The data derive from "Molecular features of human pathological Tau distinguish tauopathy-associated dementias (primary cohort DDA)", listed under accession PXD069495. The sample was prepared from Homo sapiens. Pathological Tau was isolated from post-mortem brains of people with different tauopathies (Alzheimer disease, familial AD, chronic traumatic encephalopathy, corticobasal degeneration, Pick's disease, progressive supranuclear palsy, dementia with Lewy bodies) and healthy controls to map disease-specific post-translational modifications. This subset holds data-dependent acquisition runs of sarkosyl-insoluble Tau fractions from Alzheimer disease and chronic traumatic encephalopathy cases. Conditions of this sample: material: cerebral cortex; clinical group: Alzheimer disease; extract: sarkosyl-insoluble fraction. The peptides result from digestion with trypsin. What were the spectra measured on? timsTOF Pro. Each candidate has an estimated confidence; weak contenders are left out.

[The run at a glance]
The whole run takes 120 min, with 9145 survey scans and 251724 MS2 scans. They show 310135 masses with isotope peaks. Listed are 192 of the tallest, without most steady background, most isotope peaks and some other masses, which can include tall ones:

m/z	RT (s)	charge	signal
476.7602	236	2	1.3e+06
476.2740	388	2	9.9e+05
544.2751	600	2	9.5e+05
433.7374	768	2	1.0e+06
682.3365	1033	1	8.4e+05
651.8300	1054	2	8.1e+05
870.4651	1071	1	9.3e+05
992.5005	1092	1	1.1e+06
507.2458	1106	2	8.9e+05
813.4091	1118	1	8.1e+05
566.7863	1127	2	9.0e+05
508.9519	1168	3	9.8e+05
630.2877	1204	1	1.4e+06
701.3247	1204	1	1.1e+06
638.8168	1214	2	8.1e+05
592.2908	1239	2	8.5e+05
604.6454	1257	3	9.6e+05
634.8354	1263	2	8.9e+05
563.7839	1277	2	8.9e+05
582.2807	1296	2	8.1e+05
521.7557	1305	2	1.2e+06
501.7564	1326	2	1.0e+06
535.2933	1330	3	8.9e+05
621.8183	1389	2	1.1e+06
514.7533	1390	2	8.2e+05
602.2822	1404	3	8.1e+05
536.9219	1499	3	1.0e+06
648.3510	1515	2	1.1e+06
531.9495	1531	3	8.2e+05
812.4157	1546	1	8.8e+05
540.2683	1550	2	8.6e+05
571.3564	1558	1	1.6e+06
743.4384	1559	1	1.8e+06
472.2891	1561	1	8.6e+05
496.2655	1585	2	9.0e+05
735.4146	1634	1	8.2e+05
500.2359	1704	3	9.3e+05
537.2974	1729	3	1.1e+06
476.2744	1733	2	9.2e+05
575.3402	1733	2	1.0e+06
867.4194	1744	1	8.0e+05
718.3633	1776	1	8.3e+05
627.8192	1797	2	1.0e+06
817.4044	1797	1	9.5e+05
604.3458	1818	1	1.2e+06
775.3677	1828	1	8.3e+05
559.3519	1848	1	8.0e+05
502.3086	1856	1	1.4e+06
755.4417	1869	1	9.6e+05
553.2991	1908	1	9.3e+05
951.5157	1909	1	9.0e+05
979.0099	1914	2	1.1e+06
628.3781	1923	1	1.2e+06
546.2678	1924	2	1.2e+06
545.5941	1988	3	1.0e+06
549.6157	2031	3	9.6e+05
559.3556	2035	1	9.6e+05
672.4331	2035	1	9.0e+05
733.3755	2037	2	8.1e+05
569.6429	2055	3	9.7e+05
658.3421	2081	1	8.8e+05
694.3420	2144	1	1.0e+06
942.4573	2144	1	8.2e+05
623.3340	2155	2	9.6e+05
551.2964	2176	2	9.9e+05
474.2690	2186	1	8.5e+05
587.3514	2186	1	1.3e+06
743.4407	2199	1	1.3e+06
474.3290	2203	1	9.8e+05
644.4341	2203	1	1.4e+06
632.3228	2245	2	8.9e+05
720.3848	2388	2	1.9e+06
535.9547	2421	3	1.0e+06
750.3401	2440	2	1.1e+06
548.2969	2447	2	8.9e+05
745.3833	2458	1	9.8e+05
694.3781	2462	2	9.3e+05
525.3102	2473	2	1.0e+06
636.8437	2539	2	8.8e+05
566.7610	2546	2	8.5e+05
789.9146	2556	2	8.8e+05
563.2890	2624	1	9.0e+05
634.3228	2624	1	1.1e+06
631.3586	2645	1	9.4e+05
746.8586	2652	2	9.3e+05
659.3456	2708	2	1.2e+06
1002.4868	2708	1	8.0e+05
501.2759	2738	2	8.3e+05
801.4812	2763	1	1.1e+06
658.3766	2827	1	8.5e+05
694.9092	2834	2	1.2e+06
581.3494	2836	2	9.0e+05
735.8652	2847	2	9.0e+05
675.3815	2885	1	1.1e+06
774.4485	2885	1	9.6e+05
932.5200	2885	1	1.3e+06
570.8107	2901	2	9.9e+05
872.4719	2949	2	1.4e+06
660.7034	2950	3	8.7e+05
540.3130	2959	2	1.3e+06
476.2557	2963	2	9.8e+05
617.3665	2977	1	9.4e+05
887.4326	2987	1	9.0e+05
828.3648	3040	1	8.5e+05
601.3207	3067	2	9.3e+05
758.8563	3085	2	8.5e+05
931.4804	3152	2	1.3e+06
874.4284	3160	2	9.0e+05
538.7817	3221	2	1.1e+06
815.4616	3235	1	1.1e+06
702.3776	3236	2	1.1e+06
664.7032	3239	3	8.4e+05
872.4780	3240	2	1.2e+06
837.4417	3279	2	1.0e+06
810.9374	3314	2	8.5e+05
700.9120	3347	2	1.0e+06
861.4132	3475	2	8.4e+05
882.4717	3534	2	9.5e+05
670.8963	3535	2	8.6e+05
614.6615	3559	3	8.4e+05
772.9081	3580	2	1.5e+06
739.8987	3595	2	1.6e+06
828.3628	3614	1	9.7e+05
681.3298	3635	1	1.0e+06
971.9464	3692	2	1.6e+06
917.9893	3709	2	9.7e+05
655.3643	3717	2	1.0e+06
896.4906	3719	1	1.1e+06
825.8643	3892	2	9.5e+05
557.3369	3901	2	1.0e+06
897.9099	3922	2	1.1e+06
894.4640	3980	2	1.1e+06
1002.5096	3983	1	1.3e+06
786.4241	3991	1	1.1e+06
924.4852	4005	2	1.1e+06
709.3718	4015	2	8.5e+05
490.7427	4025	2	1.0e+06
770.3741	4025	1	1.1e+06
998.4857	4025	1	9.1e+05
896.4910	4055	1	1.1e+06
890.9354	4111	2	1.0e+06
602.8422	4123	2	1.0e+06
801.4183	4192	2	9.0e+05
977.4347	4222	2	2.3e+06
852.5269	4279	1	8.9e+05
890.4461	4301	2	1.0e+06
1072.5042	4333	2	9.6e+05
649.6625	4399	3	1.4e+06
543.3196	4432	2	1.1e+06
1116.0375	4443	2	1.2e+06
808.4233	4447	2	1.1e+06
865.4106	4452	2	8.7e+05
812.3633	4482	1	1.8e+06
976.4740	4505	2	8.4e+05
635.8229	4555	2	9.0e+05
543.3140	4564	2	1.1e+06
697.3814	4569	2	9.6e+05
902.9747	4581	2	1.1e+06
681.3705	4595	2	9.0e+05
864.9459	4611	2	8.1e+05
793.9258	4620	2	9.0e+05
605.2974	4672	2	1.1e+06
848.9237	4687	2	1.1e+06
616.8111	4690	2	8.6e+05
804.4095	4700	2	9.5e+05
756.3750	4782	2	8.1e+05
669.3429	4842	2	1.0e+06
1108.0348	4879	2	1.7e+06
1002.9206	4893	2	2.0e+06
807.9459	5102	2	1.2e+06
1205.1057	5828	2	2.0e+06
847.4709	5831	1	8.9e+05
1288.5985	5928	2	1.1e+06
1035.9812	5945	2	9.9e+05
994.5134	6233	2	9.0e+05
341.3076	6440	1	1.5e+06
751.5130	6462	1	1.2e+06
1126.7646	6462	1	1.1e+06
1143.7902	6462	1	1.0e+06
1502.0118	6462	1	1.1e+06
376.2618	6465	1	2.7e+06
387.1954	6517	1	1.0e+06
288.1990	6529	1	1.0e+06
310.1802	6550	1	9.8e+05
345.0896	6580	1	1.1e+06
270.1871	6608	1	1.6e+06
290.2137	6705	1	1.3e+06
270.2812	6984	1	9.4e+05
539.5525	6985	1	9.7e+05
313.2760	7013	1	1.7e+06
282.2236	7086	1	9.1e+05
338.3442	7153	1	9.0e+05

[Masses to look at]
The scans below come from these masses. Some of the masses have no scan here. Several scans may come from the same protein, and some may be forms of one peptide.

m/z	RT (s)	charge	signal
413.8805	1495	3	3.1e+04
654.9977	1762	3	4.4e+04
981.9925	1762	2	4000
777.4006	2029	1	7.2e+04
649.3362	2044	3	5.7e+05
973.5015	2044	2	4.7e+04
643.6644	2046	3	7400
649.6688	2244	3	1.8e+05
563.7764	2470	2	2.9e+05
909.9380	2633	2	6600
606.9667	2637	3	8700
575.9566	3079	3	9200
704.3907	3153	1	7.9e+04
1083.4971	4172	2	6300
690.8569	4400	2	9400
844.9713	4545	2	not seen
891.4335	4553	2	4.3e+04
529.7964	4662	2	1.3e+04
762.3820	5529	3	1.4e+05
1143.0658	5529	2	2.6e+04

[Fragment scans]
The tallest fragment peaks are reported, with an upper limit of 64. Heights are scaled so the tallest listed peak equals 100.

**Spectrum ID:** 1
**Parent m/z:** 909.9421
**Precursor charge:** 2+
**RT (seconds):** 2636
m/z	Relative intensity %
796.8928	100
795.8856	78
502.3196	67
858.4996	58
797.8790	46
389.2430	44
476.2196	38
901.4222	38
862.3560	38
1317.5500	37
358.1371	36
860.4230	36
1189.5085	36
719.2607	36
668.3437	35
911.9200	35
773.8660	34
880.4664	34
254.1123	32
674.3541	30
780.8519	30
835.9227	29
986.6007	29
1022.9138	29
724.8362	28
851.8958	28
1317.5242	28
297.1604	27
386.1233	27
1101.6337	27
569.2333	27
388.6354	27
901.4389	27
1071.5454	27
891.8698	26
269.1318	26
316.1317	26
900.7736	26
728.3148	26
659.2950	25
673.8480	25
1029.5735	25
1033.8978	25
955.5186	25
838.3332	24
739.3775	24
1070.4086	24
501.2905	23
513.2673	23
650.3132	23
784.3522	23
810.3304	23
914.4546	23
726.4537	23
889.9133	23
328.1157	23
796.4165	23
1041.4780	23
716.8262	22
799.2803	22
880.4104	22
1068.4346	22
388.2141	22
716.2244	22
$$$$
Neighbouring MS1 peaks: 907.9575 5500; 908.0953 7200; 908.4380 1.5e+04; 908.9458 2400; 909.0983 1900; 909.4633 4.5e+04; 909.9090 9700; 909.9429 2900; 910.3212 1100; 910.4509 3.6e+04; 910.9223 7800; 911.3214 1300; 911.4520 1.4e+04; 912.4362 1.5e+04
Suggested sequence: VENEDMN[+0.9840]KDQILLEK
Probability correct: 0.85
Next best: other, probability 0.15
Assigned peaks: y13++ 795.8856, y4 502.3196, y7 858.4996, y3 389.2430, parent-NH3++ 901.4222, b11 1317.5500, y14++ 860.4230, y11++ 674.3541, y8 986.6007, y14-NH3++ 851.8958, y9 1101.6337, b5-H2O 569.2333, b11++ 659.2950, y6-NH3 726.4537

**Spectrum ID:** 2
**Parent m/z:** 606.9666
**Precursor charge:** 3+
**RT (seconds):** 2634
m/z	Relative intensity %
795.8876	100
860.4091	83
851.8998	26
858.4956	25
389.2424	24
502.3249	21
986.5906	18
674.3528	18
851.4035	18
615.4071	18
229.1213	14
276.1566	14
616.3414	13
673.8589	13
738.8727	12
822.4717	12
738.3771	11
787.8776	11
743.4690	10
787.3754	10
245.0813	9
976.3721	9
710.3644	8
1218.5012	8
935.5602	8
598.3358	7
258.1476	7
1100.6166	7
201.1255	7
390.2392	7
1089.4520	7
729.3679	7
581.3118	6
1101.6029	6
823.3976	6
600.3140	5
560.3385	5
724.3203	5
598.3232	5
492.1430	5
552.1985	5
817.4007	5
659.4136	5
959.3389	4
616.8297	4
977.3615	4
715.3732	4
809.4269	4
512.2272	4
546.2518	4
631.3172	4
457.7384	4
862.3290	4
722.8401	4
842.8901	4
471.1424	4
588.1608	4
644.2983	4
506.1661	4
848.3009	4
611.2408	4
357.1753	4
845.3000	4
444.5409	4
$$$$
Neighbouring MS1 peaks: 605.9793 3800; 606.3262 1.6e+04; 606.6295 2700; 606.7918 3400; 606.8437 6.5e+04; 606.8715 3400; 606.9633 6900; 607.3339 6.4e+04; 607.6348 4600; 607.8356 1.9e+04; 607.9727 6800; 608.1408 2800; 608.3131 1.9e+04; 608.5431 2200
Same neutral mass as scan 1, in a different charge state and at about the same time. A modification may sit on another residue here, which would move the fragments between the two sites. The peaks in common include scan 1's y3, y4, y7, y8, y13++ and y14++.
Suggested sequence: VEN[+0.9840]EDMNKDQILLEK
Probability correct: 0.85
Next best: VENEDMN[+0.9840]KDQILLEK, probability 0.10
Assigned peaks, assuming the first: y13++ 795.8876, y14++ 860.4091, y14-NH3++ 851.8998, y7 858.4956, y3 389.2424, y4 502.3249, y8 986.5906, y14-H2O++ 851.4035, y5 615.4071, b2 229.1213, y2 276.1566, y10++ 616.3414, y11++ 673.8589, y12++ 13C 738.8727, y12++ 738.3771, y13-NH3++ 13C 787.8776, y6 743.4690, y13-NH3++ 787.3754, y2-H2O 258.1476, a2 201.1255, y12-H2O++ 729.3679, DQI internal 357.1753

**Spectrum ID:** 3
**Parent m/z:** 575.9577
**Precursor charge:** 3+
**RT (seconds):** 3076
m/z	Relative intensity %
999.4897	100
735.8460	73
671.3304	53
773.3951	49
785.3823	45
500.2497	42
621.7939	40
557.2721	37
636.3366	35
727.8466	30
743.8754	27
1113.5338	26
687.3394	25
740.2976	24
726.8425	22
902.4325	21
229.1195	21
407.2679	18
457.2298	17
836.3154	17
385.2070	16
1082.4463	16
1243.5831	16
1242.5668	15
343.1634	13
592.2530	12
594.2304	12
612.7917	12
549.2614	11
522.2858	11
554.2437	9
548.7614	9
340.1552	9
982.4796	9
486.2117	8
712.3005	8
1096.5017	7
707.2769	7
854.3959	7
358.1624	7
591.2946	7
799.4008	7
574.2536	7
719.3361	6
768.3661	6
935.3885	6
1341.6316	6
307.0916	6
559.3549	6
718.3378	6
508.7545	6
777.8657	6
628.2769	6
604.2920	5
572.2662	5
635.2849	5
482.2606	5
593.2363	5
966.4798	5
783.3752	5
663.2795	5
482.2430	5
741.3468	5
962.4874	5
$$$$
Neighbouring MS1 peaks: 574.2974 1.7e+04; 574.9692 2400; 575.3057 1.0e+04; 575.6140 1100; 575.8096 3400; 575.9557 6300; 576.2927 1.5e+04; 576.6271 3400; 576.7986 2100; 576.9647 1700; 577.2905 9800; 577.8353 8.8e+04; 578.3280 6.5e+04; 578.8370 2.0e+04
Suggested sequence: GVVEVENPEHNDFLK
Probability correct: 0.99
Next best: nothing close
Assigned peaks: y8 999.4897, y12++ 735.8460, y11++ 671.3304, y6 773.3951, y13++ 785.3823, y8++ 500.2497, y10++ 621.7939, y9++ 557.2721, y5 636.3366, y9 1113.5338, PEHNDF internal 740.2976, y12-H2O++ 726.8425, y7 902.4325, VE internal 229.1195, y3 407.2679, VEVE internal 457.2298, b4 385.2070, y10 1242.5668, VEN internal 343.1634, y10-H2O++ 612.7917, y9-NH3++ 13C 549.2614, y4 522.2858, y9-NH3++ 548.7614, y8-NH3 982.4796, y9-NH3 1096.5017, EVE internal 358.1624, y11 1341.6316, PEHND internal 593.2363

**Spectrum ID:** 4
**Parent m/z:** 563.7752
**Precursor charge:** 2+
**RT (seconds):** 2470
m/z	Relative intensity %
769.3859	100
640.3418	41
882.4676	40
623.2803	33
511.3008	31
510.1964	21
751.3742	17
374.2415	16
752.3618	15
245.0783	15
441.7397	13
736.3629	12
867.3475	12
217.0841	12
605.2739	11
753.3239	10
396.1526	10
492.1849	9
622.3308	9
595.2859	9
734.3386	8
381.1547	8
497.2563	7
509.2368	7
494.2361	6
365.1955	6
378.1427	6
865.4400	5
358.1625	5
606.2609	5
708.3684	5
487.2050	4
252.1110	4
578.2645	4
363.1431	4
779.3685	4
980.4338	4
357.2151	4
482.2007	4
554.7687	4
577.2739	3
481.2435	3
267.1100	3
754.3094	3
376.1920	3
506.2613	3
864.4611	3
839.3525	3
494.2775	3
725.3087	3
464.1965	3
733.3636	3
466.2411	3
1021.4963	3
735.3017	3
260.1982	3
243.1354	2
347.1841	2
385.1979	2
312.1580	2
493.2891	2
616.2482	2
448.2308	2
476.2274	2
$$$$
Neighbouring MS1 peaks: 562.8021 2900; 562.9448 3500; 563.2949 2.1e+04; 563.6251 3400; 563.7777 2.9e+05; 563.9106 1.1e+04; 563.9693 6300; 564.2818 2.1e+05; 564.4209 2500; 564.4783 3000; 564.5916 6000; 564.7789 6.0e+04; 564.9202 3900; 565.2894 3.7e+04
Suggested sequence: DEIEEHNIK
Probability correct: 0.99
Next best: nothing close
Assigned peaks: y6 769.3859, y5 640.3418, y7 882.4676, y4 511.3008, EEHN internal 510.1964, y6-H2O 751.3742, y3 374.2415, y6-NH3 752.3618, b2 245.0783, y7++ 441.7397, b7 867.3475, a2 217.0841, EEH internal 396.1526, y5-H2O 622.3308, EHN internal 381.1547, y8-H2O++ 497.2563, IEEH internal 509.2368, EHNI internal 494.2361, HNI internal 365.1955, EEH-H2O internal 378.1427, y7-NH3 865.4400, b3 358.1625, b4 487.2050, HN internal 252.1110, EHN-H2O internal 363.1431, b8 980.4338, y3-NH3 357.2151, parent-H2O++ 554.7687, EH internal 267.1100, y6-H2O++ 376.1920, y8++ 506.2613, y7-H2O 864.4611, a7 839.3525, y4-NH3 494.2775, b6-H2O 735.3017, y2 260.1982, EI internal 243.1354, y6++ 385.1979, y4-H2O 493.2891, b5 616.2482

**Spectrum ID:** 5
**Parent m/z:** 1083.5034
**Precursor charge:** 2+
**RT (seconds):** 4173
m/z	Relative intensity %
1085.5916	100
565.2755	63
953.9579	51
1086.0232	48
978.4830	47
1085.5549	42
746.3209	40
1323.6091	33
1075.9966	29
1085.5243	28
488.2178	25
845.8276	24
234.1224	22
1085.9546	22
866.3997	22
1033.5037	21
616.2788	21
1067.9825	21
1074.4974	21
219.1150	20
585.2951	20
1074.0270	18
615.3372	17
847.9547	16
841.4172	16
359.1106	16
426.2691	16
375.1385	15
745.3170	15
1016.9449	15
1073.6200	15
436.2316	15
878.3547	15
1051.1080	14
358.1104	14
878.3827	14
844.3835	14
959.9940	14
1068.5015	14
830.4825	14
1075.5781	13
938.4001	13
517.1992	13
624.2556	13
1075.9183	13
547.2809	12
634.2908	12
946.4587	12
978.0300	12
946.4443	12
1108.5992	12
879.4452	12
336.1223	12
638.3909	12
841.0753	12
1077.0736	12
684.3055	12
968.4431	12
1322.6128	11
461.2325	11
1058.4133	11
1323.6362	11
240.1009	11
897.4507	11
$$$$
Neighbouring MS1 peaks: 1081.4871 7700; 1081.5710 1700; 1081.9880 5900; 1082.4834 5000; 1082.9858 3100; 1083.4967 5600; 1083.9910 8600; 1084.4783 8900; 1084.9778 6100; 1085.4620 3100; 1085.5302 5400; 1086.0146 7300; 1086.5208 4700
Suggested sequence: MQDLQEVTQDLHYENFR
Probability correct: 0.98
Next best: nothing close
Assigned peaks: y4 565.2755, y15++ 953.9579, y7 978.4830, b4 488.2178, b5 616.2788, parent-H2O++ 1074.4974, b3 375.1385, b6 745.3170, y3 436.2316, b3-NH3 358.1104, b7 844.3835, y10 1322.6128

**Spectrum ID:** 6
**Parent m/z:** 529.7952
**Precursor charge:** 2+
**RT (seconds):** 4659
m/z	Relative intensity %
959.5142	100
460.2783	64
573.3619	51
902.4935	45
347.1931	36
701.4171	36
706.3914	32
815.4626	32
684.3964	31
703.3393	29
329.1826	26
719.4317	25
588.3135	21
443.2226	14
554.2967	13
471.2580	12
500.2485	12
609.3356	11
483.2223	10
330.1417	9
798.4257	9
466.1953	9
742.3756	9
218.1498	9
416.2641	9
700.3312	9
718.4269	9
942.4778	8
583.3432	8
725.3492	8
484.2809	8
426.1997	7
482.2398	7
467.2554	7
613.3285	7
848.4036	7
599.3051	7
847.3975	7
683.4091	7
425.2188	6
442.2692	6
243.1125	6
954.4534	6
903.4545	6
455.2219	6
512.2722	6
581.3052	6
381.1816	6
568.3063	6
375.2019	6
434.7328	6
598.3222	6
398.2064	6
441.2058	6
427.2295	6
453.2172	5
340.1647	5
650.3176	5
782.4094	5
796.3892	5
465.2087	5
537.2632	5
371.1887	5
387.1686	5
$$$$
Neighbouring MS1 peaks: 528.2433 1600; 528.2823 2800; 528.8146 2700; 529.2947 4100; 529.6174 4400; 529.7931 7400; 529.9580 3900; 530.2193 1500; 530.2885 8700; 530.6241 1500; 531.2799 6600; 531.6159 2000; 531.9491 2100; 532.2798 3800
Suggested sequence: VGSNQLIEAK
Probability correct: 0.99
Next best: nothing close
Assigned peaks: y9 959.5142, y4 460.2783, y5 573.3619, y8 902.4935, y3 347.1931, y6 701.4171, y7 815.4626, y6-NH3 684.3964, y3-H2O 329.1826, SNQL internal 443.2226, y9-H2O++ 471.2580, SNQ internal 330.1417, y7-NH3 798.4257, y2 218.1498, y9-NH3 942.4778, b6 599.3051, y6-H2O 683.4091, y4-H2O 442.2692, b6-H2O 581.3052, b4-H2O 340.1647

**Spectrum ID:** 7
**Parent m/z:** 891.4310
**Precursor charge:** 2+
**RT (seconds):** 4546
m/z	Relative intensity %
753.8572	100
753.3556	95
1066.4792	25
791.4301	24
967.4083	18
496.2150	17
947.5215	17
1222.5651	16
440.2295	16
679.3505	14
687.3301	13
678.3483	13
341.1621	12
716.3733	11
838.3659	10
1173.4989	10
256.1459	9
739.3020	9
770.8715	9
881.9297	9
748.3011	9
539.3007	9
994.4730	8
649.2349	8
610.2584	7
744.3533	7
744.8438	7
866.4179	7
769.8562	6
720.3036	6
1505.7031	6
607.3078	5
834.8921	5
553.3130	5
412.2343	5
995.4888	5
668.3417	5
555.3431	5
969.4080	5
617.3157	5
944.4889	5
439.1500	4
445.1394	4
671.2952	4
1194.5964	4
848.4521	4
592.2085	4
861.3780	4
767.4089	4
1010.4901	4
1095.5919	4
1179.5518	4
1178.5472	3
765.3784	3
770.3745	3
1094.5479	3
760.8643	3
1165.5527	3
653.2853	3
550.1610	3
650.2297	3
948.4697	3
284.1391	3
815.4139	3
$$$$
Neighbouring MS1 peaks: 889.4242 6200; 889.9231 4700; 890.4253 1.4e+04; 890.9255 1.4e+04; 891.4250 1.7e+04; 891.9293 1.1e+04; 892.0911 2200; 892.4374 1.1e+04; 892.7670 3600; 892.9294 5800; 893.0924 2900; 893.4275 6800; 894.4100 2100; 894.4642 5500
Suggested sequence: LYPWGVVEVENPEHN
Probability correct: 0.99
Next best: nothing close
Assigned peaks: y13++ 13C 753.8572, y13++ 753.3556, y9 1066.4792, y8 967.4083, y4 496.2150, y11 1222.5651, PWGV internal 440.2295, PWG internal 341.1621, b6 716.3733, y7 838.3659, y6 739.3020, PWGVV internal 539.3007, y5 610.2584, y13-H2O++ 744.3533, y13-NH3++ 744.8438, y13 1505.7031, y14++ 834.8921, PWGVVE internal 668.3417, b5 617.3157, b8 944.4889, y10 1165.5527

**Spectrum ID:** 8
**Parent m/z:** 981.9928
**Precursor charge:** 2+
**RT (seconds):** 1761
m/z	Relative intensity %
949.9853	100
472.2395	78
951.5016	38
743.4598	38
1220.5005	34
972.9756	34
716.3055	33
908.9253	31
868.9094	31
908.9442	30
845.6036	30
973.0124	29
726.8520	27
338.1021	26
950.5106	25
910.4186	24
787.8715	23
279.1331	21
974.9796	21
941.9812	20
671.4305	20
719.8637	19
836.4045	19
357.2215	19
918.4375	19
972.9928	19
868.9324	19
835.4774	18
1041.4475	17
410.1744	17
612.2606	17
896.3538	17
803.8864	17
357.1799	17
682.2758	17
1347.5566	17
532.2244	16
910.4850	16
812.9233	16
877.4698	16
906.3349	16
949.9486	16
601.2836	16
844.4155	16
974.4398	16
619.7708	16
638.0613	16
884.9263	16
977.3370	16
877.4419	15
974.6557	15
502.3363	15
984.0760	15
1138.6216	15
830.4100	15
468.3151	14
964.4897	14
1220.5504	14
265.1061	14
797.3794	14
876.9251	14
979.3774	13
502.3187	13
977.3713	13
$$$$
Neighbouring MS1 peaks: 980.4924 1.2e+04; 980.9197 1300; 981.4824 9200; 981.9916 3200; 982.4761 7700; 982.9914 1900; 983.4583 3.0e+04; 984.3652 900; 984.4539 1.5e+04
Suggested sequence: KVEN[+0.9840]EDM[+15.9949]NKDQILLEK
Probability correct: 0.98
Next best: nothing close
Assigned peaks: parent-CH4SO++ 949.9853, b4 472.2395, y6 743.4598, b10 1220.5005, parent-H2O++ 972.9756, b6 716.3055, b15++ 908.9442, b13++ 787.8715, y13++ 803.8864, b5 601.2836, b14++ 844.4155, QILL internal 468.3151, y4 502.3187, b8 977.3713

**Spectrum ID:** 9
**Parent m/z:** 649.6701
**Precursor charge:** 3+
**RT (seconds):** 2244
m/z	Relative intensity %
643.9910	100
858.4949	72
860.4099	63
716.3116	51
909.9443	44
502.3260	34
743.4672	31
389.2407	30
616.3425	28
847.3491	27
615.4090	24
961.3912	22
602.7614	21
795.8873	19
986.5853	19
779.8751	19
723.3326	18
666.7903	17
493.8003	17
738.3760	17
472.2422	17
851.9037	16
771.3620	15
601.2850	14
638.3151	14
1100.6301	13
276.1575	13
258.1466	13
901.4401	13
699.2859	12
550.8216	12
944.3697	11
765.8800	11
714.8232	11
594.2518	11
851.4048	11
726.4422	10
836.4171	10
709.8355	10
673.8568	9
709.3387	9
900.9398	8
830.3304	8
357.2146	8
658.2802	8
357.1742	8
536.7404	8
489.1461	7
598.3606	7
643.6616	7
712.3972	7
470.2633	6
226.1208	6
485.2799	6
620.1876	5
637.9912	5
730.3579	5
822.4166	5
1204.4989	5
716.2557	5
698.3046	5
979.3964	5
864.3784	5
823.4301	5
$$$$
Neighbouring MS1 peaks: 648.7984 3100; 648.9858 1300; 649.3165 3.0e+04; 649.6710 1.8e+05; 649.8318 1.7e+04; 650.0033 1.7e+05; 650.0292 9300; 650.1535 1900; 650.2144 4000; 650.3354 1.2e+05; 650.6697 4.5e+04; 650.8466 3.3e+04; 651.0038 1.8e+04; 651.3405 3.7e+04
Against scan 8, the neutral mass is about 15.98 Da lighter. Recurring here: scan 8's b4, b5, b6, y4 and y6. Shifted by that mass, divided by the ion's charge: that scan's b8 to 961.3912, b13++ to 779.8751, b14++ to 836.4171, b15++ to 900.9398, y13++ to 795.8873.
Suggested sequence: KVEN[+0.9840]EDMNKDQILLEK
Probability correct: 0.99
Next best: nothing close
Assigned peaks: parent-NH3+++ 643.9910, y7 858.4949, y14++ 860.4099, b6 716.3116, y15++ 909.9443, y4 502.3260, y6 743.4672, y3 389.2407, y10++ 616.3425, b7 847.3491, y5 615.4090, b8 961.3912, b10++ 602.7614, y13++ 795.8873, y8 986.5853, b13++ 779.8751, b12++ 723.3326, b11++ 666.7903, y8++ 493.8003, y12++ 738.3760, b4 472.2422, y14-NH3++ 851.9037, b13-NH3++ 771.3620, b5 601.2850, y9 1100.6301, y2 276.1575, y2-H2O 258.1466, y15-NH3++ 901.4401, b6-NH3 699.2859, y9++ 550.8216, b8-NH3 944.3697, b12-NH3++ 714.8232, b10-NH3++ 594.2518, y14-H2O++ 851.4048, y6-NH3 726.4422, b14++ 836.4171, y11++ 673.8568, b15++ 900.9398, b7-NH3 830.3304, b3 357.2146, b11-NH3++ 658.2802, b9-NH3++ 536.7404, EN[+0.9840]ED internal 489.1461, parent-H2O+++ 643.6616, DQIL internal 470.2633, y8-NH3++ 485.2799, b6-H2O 698.3046

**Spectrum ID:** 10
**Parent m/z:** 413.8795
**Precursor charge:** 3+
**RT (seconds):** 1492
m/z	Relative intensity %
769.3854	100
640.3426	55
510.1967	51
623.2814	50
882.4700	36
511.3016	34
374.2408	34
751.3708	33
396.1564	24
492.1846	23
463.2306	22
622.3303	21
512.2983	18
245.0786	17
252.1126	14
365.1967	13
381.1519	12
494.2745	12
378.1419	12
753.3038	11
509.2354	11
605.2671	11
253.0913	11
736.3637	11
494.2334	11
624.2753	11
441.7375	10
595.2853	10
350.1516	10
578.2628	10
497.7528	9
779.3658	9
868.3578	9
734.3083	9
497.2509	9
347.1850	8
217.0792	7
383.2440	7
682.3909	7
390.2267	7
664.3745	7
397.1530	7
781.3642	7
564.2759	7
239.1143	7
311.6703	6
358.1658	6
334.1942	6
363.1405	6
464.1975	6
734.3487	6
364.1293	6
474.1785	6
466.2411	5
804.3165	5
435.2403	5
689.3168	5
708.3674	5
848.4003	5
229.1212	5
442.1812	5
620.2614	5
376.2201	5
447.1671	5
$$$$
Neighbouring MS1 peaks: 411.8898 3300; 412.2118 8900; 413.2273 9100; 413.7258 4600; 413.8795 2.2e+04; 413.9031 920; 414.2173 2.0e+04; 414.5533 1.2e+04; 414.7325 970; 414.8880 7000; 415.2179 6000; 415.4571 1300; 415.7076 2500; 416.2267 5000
Against scan 4, this peptide measures about 113.08 Da heavier. Shared peaks include scan 4's y3, y4, y5, y6, y7 and y7++. Moved by the same mass: scan 4's b2 to 358.1658 (b3 here).
Suggested sequence: LDEIEEHNIK
Probability correct: 0.99
Next best: nothing close
Assigned peaks: y6 769.3854, y5 640.3426, EEHN internal 510.1967, y7 882.4700, y4 511.3016, y3 374.2408, y6-H2O 751.3708, y5-H2O 622.3303, DE internal 245.0786, HNI internal 365.1967, EHN internal 381.1519, y4-NH3 494.2745, IEEH internal 509.2354, EHNI internal 494.2334, y7++ 441.7375, y8-NH3++ 497.7528, y8-H2O++ 497.2509, y5-H2O++ 311.6703, b3 358.1658, EHN-H2O internal 363.1405, b2 229.1212

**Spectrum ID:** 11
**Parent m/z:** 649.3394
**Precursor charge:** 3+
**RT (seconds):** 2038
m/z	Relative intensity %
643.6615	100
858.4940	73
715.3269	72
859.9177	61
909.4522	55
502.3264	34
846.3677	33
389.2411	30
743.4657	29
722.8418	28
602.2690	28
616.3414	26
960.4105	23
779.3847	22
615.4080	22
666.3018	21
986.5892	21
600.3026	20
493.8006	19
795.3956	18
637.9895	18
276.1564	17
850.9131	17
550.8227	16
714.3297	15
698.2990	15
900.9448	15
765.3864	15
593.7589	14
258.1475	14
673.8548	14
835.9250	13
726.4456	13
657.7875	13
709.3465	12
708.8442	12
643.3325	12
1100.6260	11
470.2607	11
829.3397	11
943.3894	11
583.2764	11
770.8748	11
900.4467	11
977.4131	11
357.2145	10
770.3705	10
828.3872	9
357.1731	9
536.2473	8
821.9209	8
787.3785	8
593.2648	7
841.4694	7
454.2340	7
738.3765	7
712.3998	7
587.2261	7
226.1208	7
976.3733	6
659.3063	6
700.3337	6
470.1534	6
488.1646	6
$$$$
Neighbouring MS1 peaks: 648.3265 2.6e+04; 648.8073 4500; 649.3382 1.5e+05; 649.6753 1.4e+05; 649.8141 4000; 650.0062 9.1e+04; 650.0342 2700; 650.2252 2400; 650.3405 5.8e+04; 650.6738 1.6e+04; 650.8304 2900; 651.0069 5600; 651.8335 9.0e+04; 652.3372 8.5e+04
Against scan 9, this peptide measures about 0.99 Da lighter. Shared peaks include that scan's y7, y8, y8++, y9, y9++, y10++, y11++ and y12++. Moved by the same mass, divided by the ion's charge: that scan's b5 to 600.3026, b6 to 715.3269, b7 to 846.3677, b8 to 960.4105, b10++ to 602.2690.
Suggested sequence: KVENEDMNKDQILLEK
Probability correct: 0.99
Next best: nothing close
Assigned peaks: parent-NH3+++ 643.6615, y7 858.4940, b6 715.3269, y14++ 859.9177, y15++ 909.4522, y4 502.3264, b7 846.3677, y3 389.2411, y6 743.4657, b12++ 722.8418, b10++ 602.2690, y10++ 616.3414, b8 960.4105, b13++ 779.3847, y5 615.4080, b11++ 666.3018, y8 986.5892, b5 600.3026, y8++ 493.8006, y13++ 795.3956, y2 276.1564, y14-H2O++ 850.9131, y9++ 550.8227, b12-NH3++ 714.3297, b6-NH3 698.2990, y15-NH3++ 900.9448, b10-NH3++ 593.7589, y2-H2O 258.1475, y11++ 673.8548, b14++ 835.9250, y6-NH3 726.4456, b11-NH3++ 657.7875, parent-H2O+++ 643.3325, y9 1100.6260, DQIL internal 470.2607, b7-NH3 829.3397, b8-NH3 943.3894, b5-NH3 583.2764, b13-NH3++ 770.8748, b15++ 900.4467, b3 357.2145, b13-H2O++ 770.3705, b9-NH3++ 536.2473, b10-H2O++ 593.2648, y7-NH3 841.4694, b4-NH3 454.2340, y12++ 738.3765, ENED internal 488.1646

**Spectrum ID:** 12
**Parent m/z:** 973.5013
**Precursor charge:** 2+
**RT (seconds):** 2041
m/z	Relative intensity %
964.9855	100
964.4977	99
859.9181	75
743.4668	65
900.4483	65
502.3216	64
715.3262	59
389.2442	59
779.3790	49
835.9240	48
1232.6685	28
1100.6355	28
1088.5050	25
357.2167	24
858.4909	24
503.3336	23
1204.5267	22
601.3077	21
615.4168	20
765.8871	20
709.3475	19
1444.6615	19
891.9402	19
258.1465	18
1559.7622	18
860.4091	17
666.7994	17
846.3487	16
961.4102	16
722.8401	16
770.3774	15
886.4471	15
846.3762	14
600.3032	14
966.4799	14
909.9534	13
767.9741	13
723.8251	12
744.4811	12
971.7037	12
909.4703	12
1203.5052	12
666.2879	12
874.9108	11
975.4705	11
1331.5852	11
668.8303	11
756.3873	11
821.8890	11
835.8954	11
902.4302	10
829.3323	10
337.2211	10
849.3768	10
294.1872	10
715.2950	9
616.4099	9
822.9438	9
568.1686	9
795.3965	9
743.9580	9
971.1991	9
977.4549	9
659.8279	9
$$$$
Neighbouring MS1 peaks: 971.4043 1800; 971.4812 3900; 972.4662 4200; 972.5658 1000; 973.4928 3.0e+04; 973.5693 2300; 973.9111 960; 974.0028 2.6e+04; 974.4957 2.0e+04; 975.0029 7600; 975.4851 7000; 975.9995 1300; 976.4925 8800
The same neutral mass as scan 11, in a different charge state and at about the same time. The peaks in common include that scan's y3, y4, y5, y6, y7, y9, y13++ and y14++.
Suggested sequence: KVENEDMNKDQILLEK
Probability correct: 0.99
Next best: nothing close
Assigned peaks: parent-NH3++ 964.9855, parent-H2O++ 964.4977, y14++ 859.9181, y6 743.4668, b15++ 900.4483, y4 502.3216, b6 715.3262, y3 389.2442, b13++ 779.3790, b14++ 835.9240, y9 1100.6355, b9 1088.5050, b3 357.2167, y7 858.4909, y5 615.4168, b12 1444.6615, b15-NH3++ 891.9402, y2-H2O 258.1465, b12++ 722.8401, b13-H2O++ 770.3774, b7 846.3762, b5 600.3032, b11++ 666.2879, b11 1331.5852, b7-NH3 829.3323, y13++ 795.3965

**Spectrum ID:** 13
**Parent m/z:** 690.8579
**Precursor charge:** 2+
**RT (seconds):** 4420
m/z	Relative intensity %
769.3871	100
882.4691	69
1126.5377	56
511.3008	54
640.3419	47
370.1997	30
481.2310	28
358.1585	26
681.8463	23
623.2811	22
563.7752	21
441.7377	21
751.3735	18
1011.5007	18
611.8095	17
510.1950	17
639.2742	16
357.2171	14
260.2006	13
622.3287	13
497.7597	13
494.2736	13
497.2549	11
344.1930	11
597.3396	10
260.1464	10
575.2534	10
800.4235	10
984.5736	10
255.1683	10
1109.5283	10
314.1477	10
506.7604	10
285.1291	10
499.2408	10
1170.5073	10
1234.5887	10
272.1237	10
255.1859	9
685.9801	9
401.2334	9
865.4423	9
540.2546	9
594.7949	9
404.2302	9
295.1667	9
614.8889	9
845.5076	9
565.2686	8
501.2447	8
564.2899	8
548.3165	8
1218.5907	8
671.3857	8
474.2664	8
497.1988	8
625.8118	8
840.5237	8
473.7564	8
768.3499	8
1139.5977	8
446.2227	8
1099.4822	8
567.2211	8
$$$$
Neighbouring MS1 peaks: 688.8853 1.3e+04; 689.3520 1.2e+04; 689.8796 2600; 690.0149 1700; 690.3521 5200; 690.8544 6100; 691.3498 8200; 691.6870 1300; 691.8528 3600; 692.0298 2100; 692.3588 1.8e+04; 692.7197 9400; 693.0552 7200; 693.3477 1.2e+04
Against scan 10, this peptide measures about 141.08 Da heavier. The peaks in common include that scan's y4, y5, y6, y7 and y7++. Moved by the same mass: that scan's b2 to 370.1997 (b3 here), b3 to 499.2408 (b4 here).
Suggested sequence: [+27.9949]-ILDEIEEHNIK
Probability correct: 0.85
Next best: other, probability 0.15
Assigned peaks: y6 769.3871, y7 882.4691, y9 1126.5377, y4 511.3008, y5 640.3419, b3 370.1997, b4-H2O 481.2310, LDE internal 358.1585, parent-H2O++ 681.8463, y9++ 563.7752, y7++ 441.7377, y6-H2O 751.3735, y8 1011.5007, y10-NH3++ 611.8095, EEHN internal 510.1950, y3-NH3 357.2171, y2 260.2006, y5-H2O 622.3287, y8-H2O++ 13C 497.7597, y4-NH3 494.2736, y8-H2O++ 497.2549, b2 255.1683, y9-NH3 1109.5283, b4 499.2408, b10 1234.5887, y7-NH3 865.4423

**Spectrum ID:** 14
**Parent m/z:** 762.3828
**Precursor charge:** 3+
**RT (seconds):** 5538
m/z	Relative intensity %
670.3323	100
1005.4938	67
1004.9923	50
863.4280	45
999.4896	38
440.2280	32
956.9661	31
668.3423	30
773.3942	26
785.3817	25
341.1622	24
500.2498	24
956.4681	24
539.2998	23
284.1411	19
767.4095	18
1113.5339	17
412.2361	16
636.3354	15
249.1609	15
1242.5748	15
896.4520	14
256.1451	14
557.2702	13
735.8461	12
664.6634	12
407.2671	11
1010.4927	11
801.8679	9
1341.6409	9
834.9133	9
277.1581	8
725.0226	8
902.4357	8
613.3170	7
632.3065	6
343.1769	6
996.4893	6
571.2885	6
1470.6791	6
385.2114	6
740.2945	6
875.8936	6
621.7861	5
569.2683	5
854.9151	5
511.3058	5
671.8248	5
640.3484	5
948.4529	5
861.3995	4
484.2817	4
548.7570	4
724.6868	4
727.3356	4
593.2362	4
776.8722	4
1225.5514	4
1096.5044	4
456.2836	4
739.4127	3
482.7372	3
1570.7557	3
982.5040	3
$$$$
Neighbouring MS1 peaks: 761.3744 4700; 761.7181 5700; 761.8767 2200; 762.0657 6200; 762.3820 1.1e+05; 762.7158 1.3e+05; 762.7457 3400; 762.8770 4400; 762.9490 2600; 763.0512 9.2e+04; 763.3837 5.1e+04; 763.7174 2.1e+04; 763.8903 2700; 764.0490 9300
Against scan 7, the neutral mass is about 503.28 Da heavier. Moved by the same mass: that scan's y4 to 999.4896 (y8 here), y5 to 1113.5339 (y9 here), y6 to 1242.5748 (y10 here), y7 to 1341.6409 (y11 here), y8 to 1470.6791 (y12 here).
Suggested sequence: LYPWGVVEVENPEHNDFLK
Probability correct: 0.99
Next best: nothing close
Assigned peaks: y17+++ 670.3323, y17++ 13C 1005.4938, y17++ 1004.9923, y15++ 863.4280, y8 999.4896, PWGV internal 440.2280, y16++ 13C 956.9661, PWGVVE internal 668.3423, y6 773.3942, y13++ 785.3817, PWG internal 341.1622, y8++ 500.2498, y16++ 956.4681, PWGVV internal 539.2998, PW internal 284.1411, y9 1113.5339, y5 636.3354, a2 249.1609, y10 1242.5748, PW-CO internal 256.1451, y9++ 557.2702, y12++ 735.8461, y3 407.2671, y11 1341.6409, y14++ 834.9133, b2 277.1581, y18+++ 13C 725.0226, y7 902.4357, WGV internal 343.1769, y17-NH3++ 996.4893, y12 1470.6791, GVVE internal 385.2114, y10++ 621.7861, y15-NH3++ 854.9151, y9-NH3++ 548.7570, y18+++ 724.6868, y12-NH3++ 727.3356, PEHND internal 593.2362, y13-NH3++ 776.8722, y10-NH3 1225.5514, y9-NH3 1096.5044

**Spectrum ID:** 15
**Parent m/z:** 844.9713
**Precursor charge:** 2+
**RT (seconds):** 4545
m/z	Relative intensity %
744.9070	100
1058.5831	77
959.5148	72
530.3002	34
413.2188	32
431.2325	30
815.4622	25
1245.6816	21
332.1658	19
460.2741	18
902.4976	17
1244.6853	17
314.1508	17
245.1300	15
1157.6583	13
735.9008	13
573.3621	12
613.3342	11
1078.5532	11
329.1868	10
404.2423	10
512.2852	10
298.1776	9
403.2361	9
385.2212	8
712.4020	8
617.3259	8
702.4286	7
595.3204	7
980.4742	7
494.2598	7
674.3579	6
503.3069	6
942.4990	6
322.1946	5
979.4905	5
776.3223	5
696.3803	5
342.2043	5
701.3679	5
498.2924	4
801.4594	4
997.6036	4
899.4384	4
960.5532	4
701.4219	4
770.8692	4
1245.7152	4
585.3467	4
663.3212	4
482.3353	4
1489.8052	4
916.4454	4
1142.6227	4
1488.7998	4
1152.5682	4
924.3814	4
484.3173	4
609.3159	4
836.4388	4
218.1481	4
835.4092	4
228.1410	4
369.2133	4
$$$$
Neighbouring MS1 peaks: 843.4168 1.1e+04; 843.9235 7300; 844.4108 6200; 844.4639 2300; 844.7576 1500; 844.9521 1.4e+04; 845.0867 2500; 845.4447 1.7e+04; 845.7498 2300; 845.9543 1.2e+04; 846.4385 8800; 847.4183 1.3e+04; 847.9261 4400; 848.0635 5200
Compared with scan 6, this peptide measures about 630.35 Da heavier. Recurring here: that scan's y2, y4, y5, y6, y7, y8 and y9.
Suggested sequence: SIPFSVVGSNQLIEAK
Probability correct: 0.99
Next best: nothing close
Assigned peaks: y14++ 744.9070, y10 1058.5831, y9 959.5148, PFSVV internal 530.3002, PFSV internal 431.2325, y7 815.4622, y12 13C 1245.6816, y4 460.2741, y8 902.4976, y12 1244.6853, PF internal 245.1300, y11 1157.6583, y14-H2O++ 735.9008, y5 573.3621, b6-H2O 613.3342, y3-H2O 329.1868, b3 298.1776, b7-H2O 712.4020, y9-NH3 942.4990, y13++ 696.3803, y15++ 801.4594, y6 701.4219, y14 13C 1489.8052, y14 1488.7998, parent-NH3++ 836.4388, y2 218.1481

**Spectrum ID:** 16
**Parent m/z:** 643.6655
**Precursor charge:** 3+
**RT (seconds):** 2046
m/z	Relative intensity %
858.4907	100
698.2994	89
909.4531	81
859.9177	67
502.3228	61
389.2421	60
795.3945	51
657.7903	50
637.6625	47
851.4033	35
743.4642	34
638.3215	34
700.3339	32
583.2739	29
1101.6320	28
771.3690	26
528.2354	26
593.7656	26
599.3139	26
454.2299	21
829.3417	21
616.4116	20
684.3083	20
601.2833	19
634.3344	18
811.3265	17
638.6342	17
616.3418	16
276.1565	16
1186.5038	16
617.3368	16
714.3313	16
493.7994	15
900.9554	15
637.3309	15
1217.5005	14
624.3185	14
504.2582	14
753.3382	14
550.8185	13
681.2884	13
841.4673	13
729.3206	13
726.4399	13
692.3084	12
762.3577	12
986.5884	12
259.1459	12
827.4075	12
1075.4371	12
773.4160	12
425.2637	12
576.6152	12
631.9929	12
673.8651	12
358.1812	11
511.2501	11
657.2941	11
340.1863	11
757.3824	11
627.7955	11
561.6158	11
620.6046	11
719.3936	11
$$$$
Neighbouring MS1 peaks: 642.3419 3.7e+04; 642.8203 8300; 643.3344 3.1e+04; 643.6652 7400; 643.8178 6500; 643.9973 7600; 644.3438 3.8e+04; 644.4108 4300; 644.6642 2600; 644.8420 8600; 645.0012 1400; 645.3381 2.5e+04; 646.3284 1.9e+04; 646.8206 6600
Suggested sequence: not identified

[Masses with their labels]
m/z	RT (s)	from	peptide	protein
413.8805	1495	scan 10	LDEIEEHNIK	SEPTIN2
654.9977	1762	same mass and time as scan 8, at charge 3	KVEN[+0.9840]EDM[+15.9949]NKDQILLEK	SEPTIN2
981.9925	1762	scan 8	KVEN[+0.9840]EDM[+15.9949]NKDQILLEK	SEPTIN2
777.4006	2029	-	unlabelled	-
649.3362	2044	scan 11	KVENEDMNKDQILLEK	SEPTIN2
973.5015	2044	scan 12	KVENEDMNKDQILLEK	SEPTIN2
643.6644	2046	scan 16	unlabelled	-
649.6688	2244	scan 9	KVEN[+0.9840]EDMNKDQILLEK	SEPTIN2
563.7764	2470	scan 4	DEIEEHNIK	SEPTIN2
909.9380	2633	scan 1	VENEDMN[+0.9840]KDQILLEK	SEPTIN2
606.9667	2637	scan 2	VEN[+0.9840]EDMNKDQILLEK (site uncertain)	SEPTIN2
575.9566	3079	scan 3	GVVEVENPEHNDFLK	SEPTIN2
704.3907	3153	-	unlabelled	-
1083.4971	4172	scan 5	MQDLQEVTQDLHYENFR	SEPTIN2
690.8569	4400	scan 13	[+27.9949]-ILDEIEEHNIK	SEPTIN2
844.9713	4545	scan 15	SIPFSVVGSNQLIEAK	SEPTIN2
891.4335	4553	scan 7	LYPWGVVEVENPEHN	SEPTIN2
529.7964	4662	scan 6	VGSNQLIEAK	SEPTIN2
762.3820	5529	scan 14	LYPWGVVEVENPEHNDFLK	SEPTIN2
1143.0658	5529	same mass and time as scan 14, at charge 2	LYPWGVVEVENPEHNDFLK	SEPTIN2

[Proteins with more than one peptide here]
- Scans 1, 2, 3, 4, 5, 6, 7, 8, 9, 10, 11, 12, 13, 14 and 15: 11 peptides of Septin-2 (SEPTIN2, Q15019). These scans cover residues 199-209, 234-249, 257-275, 284-300 and 310-325 of its 361 residues.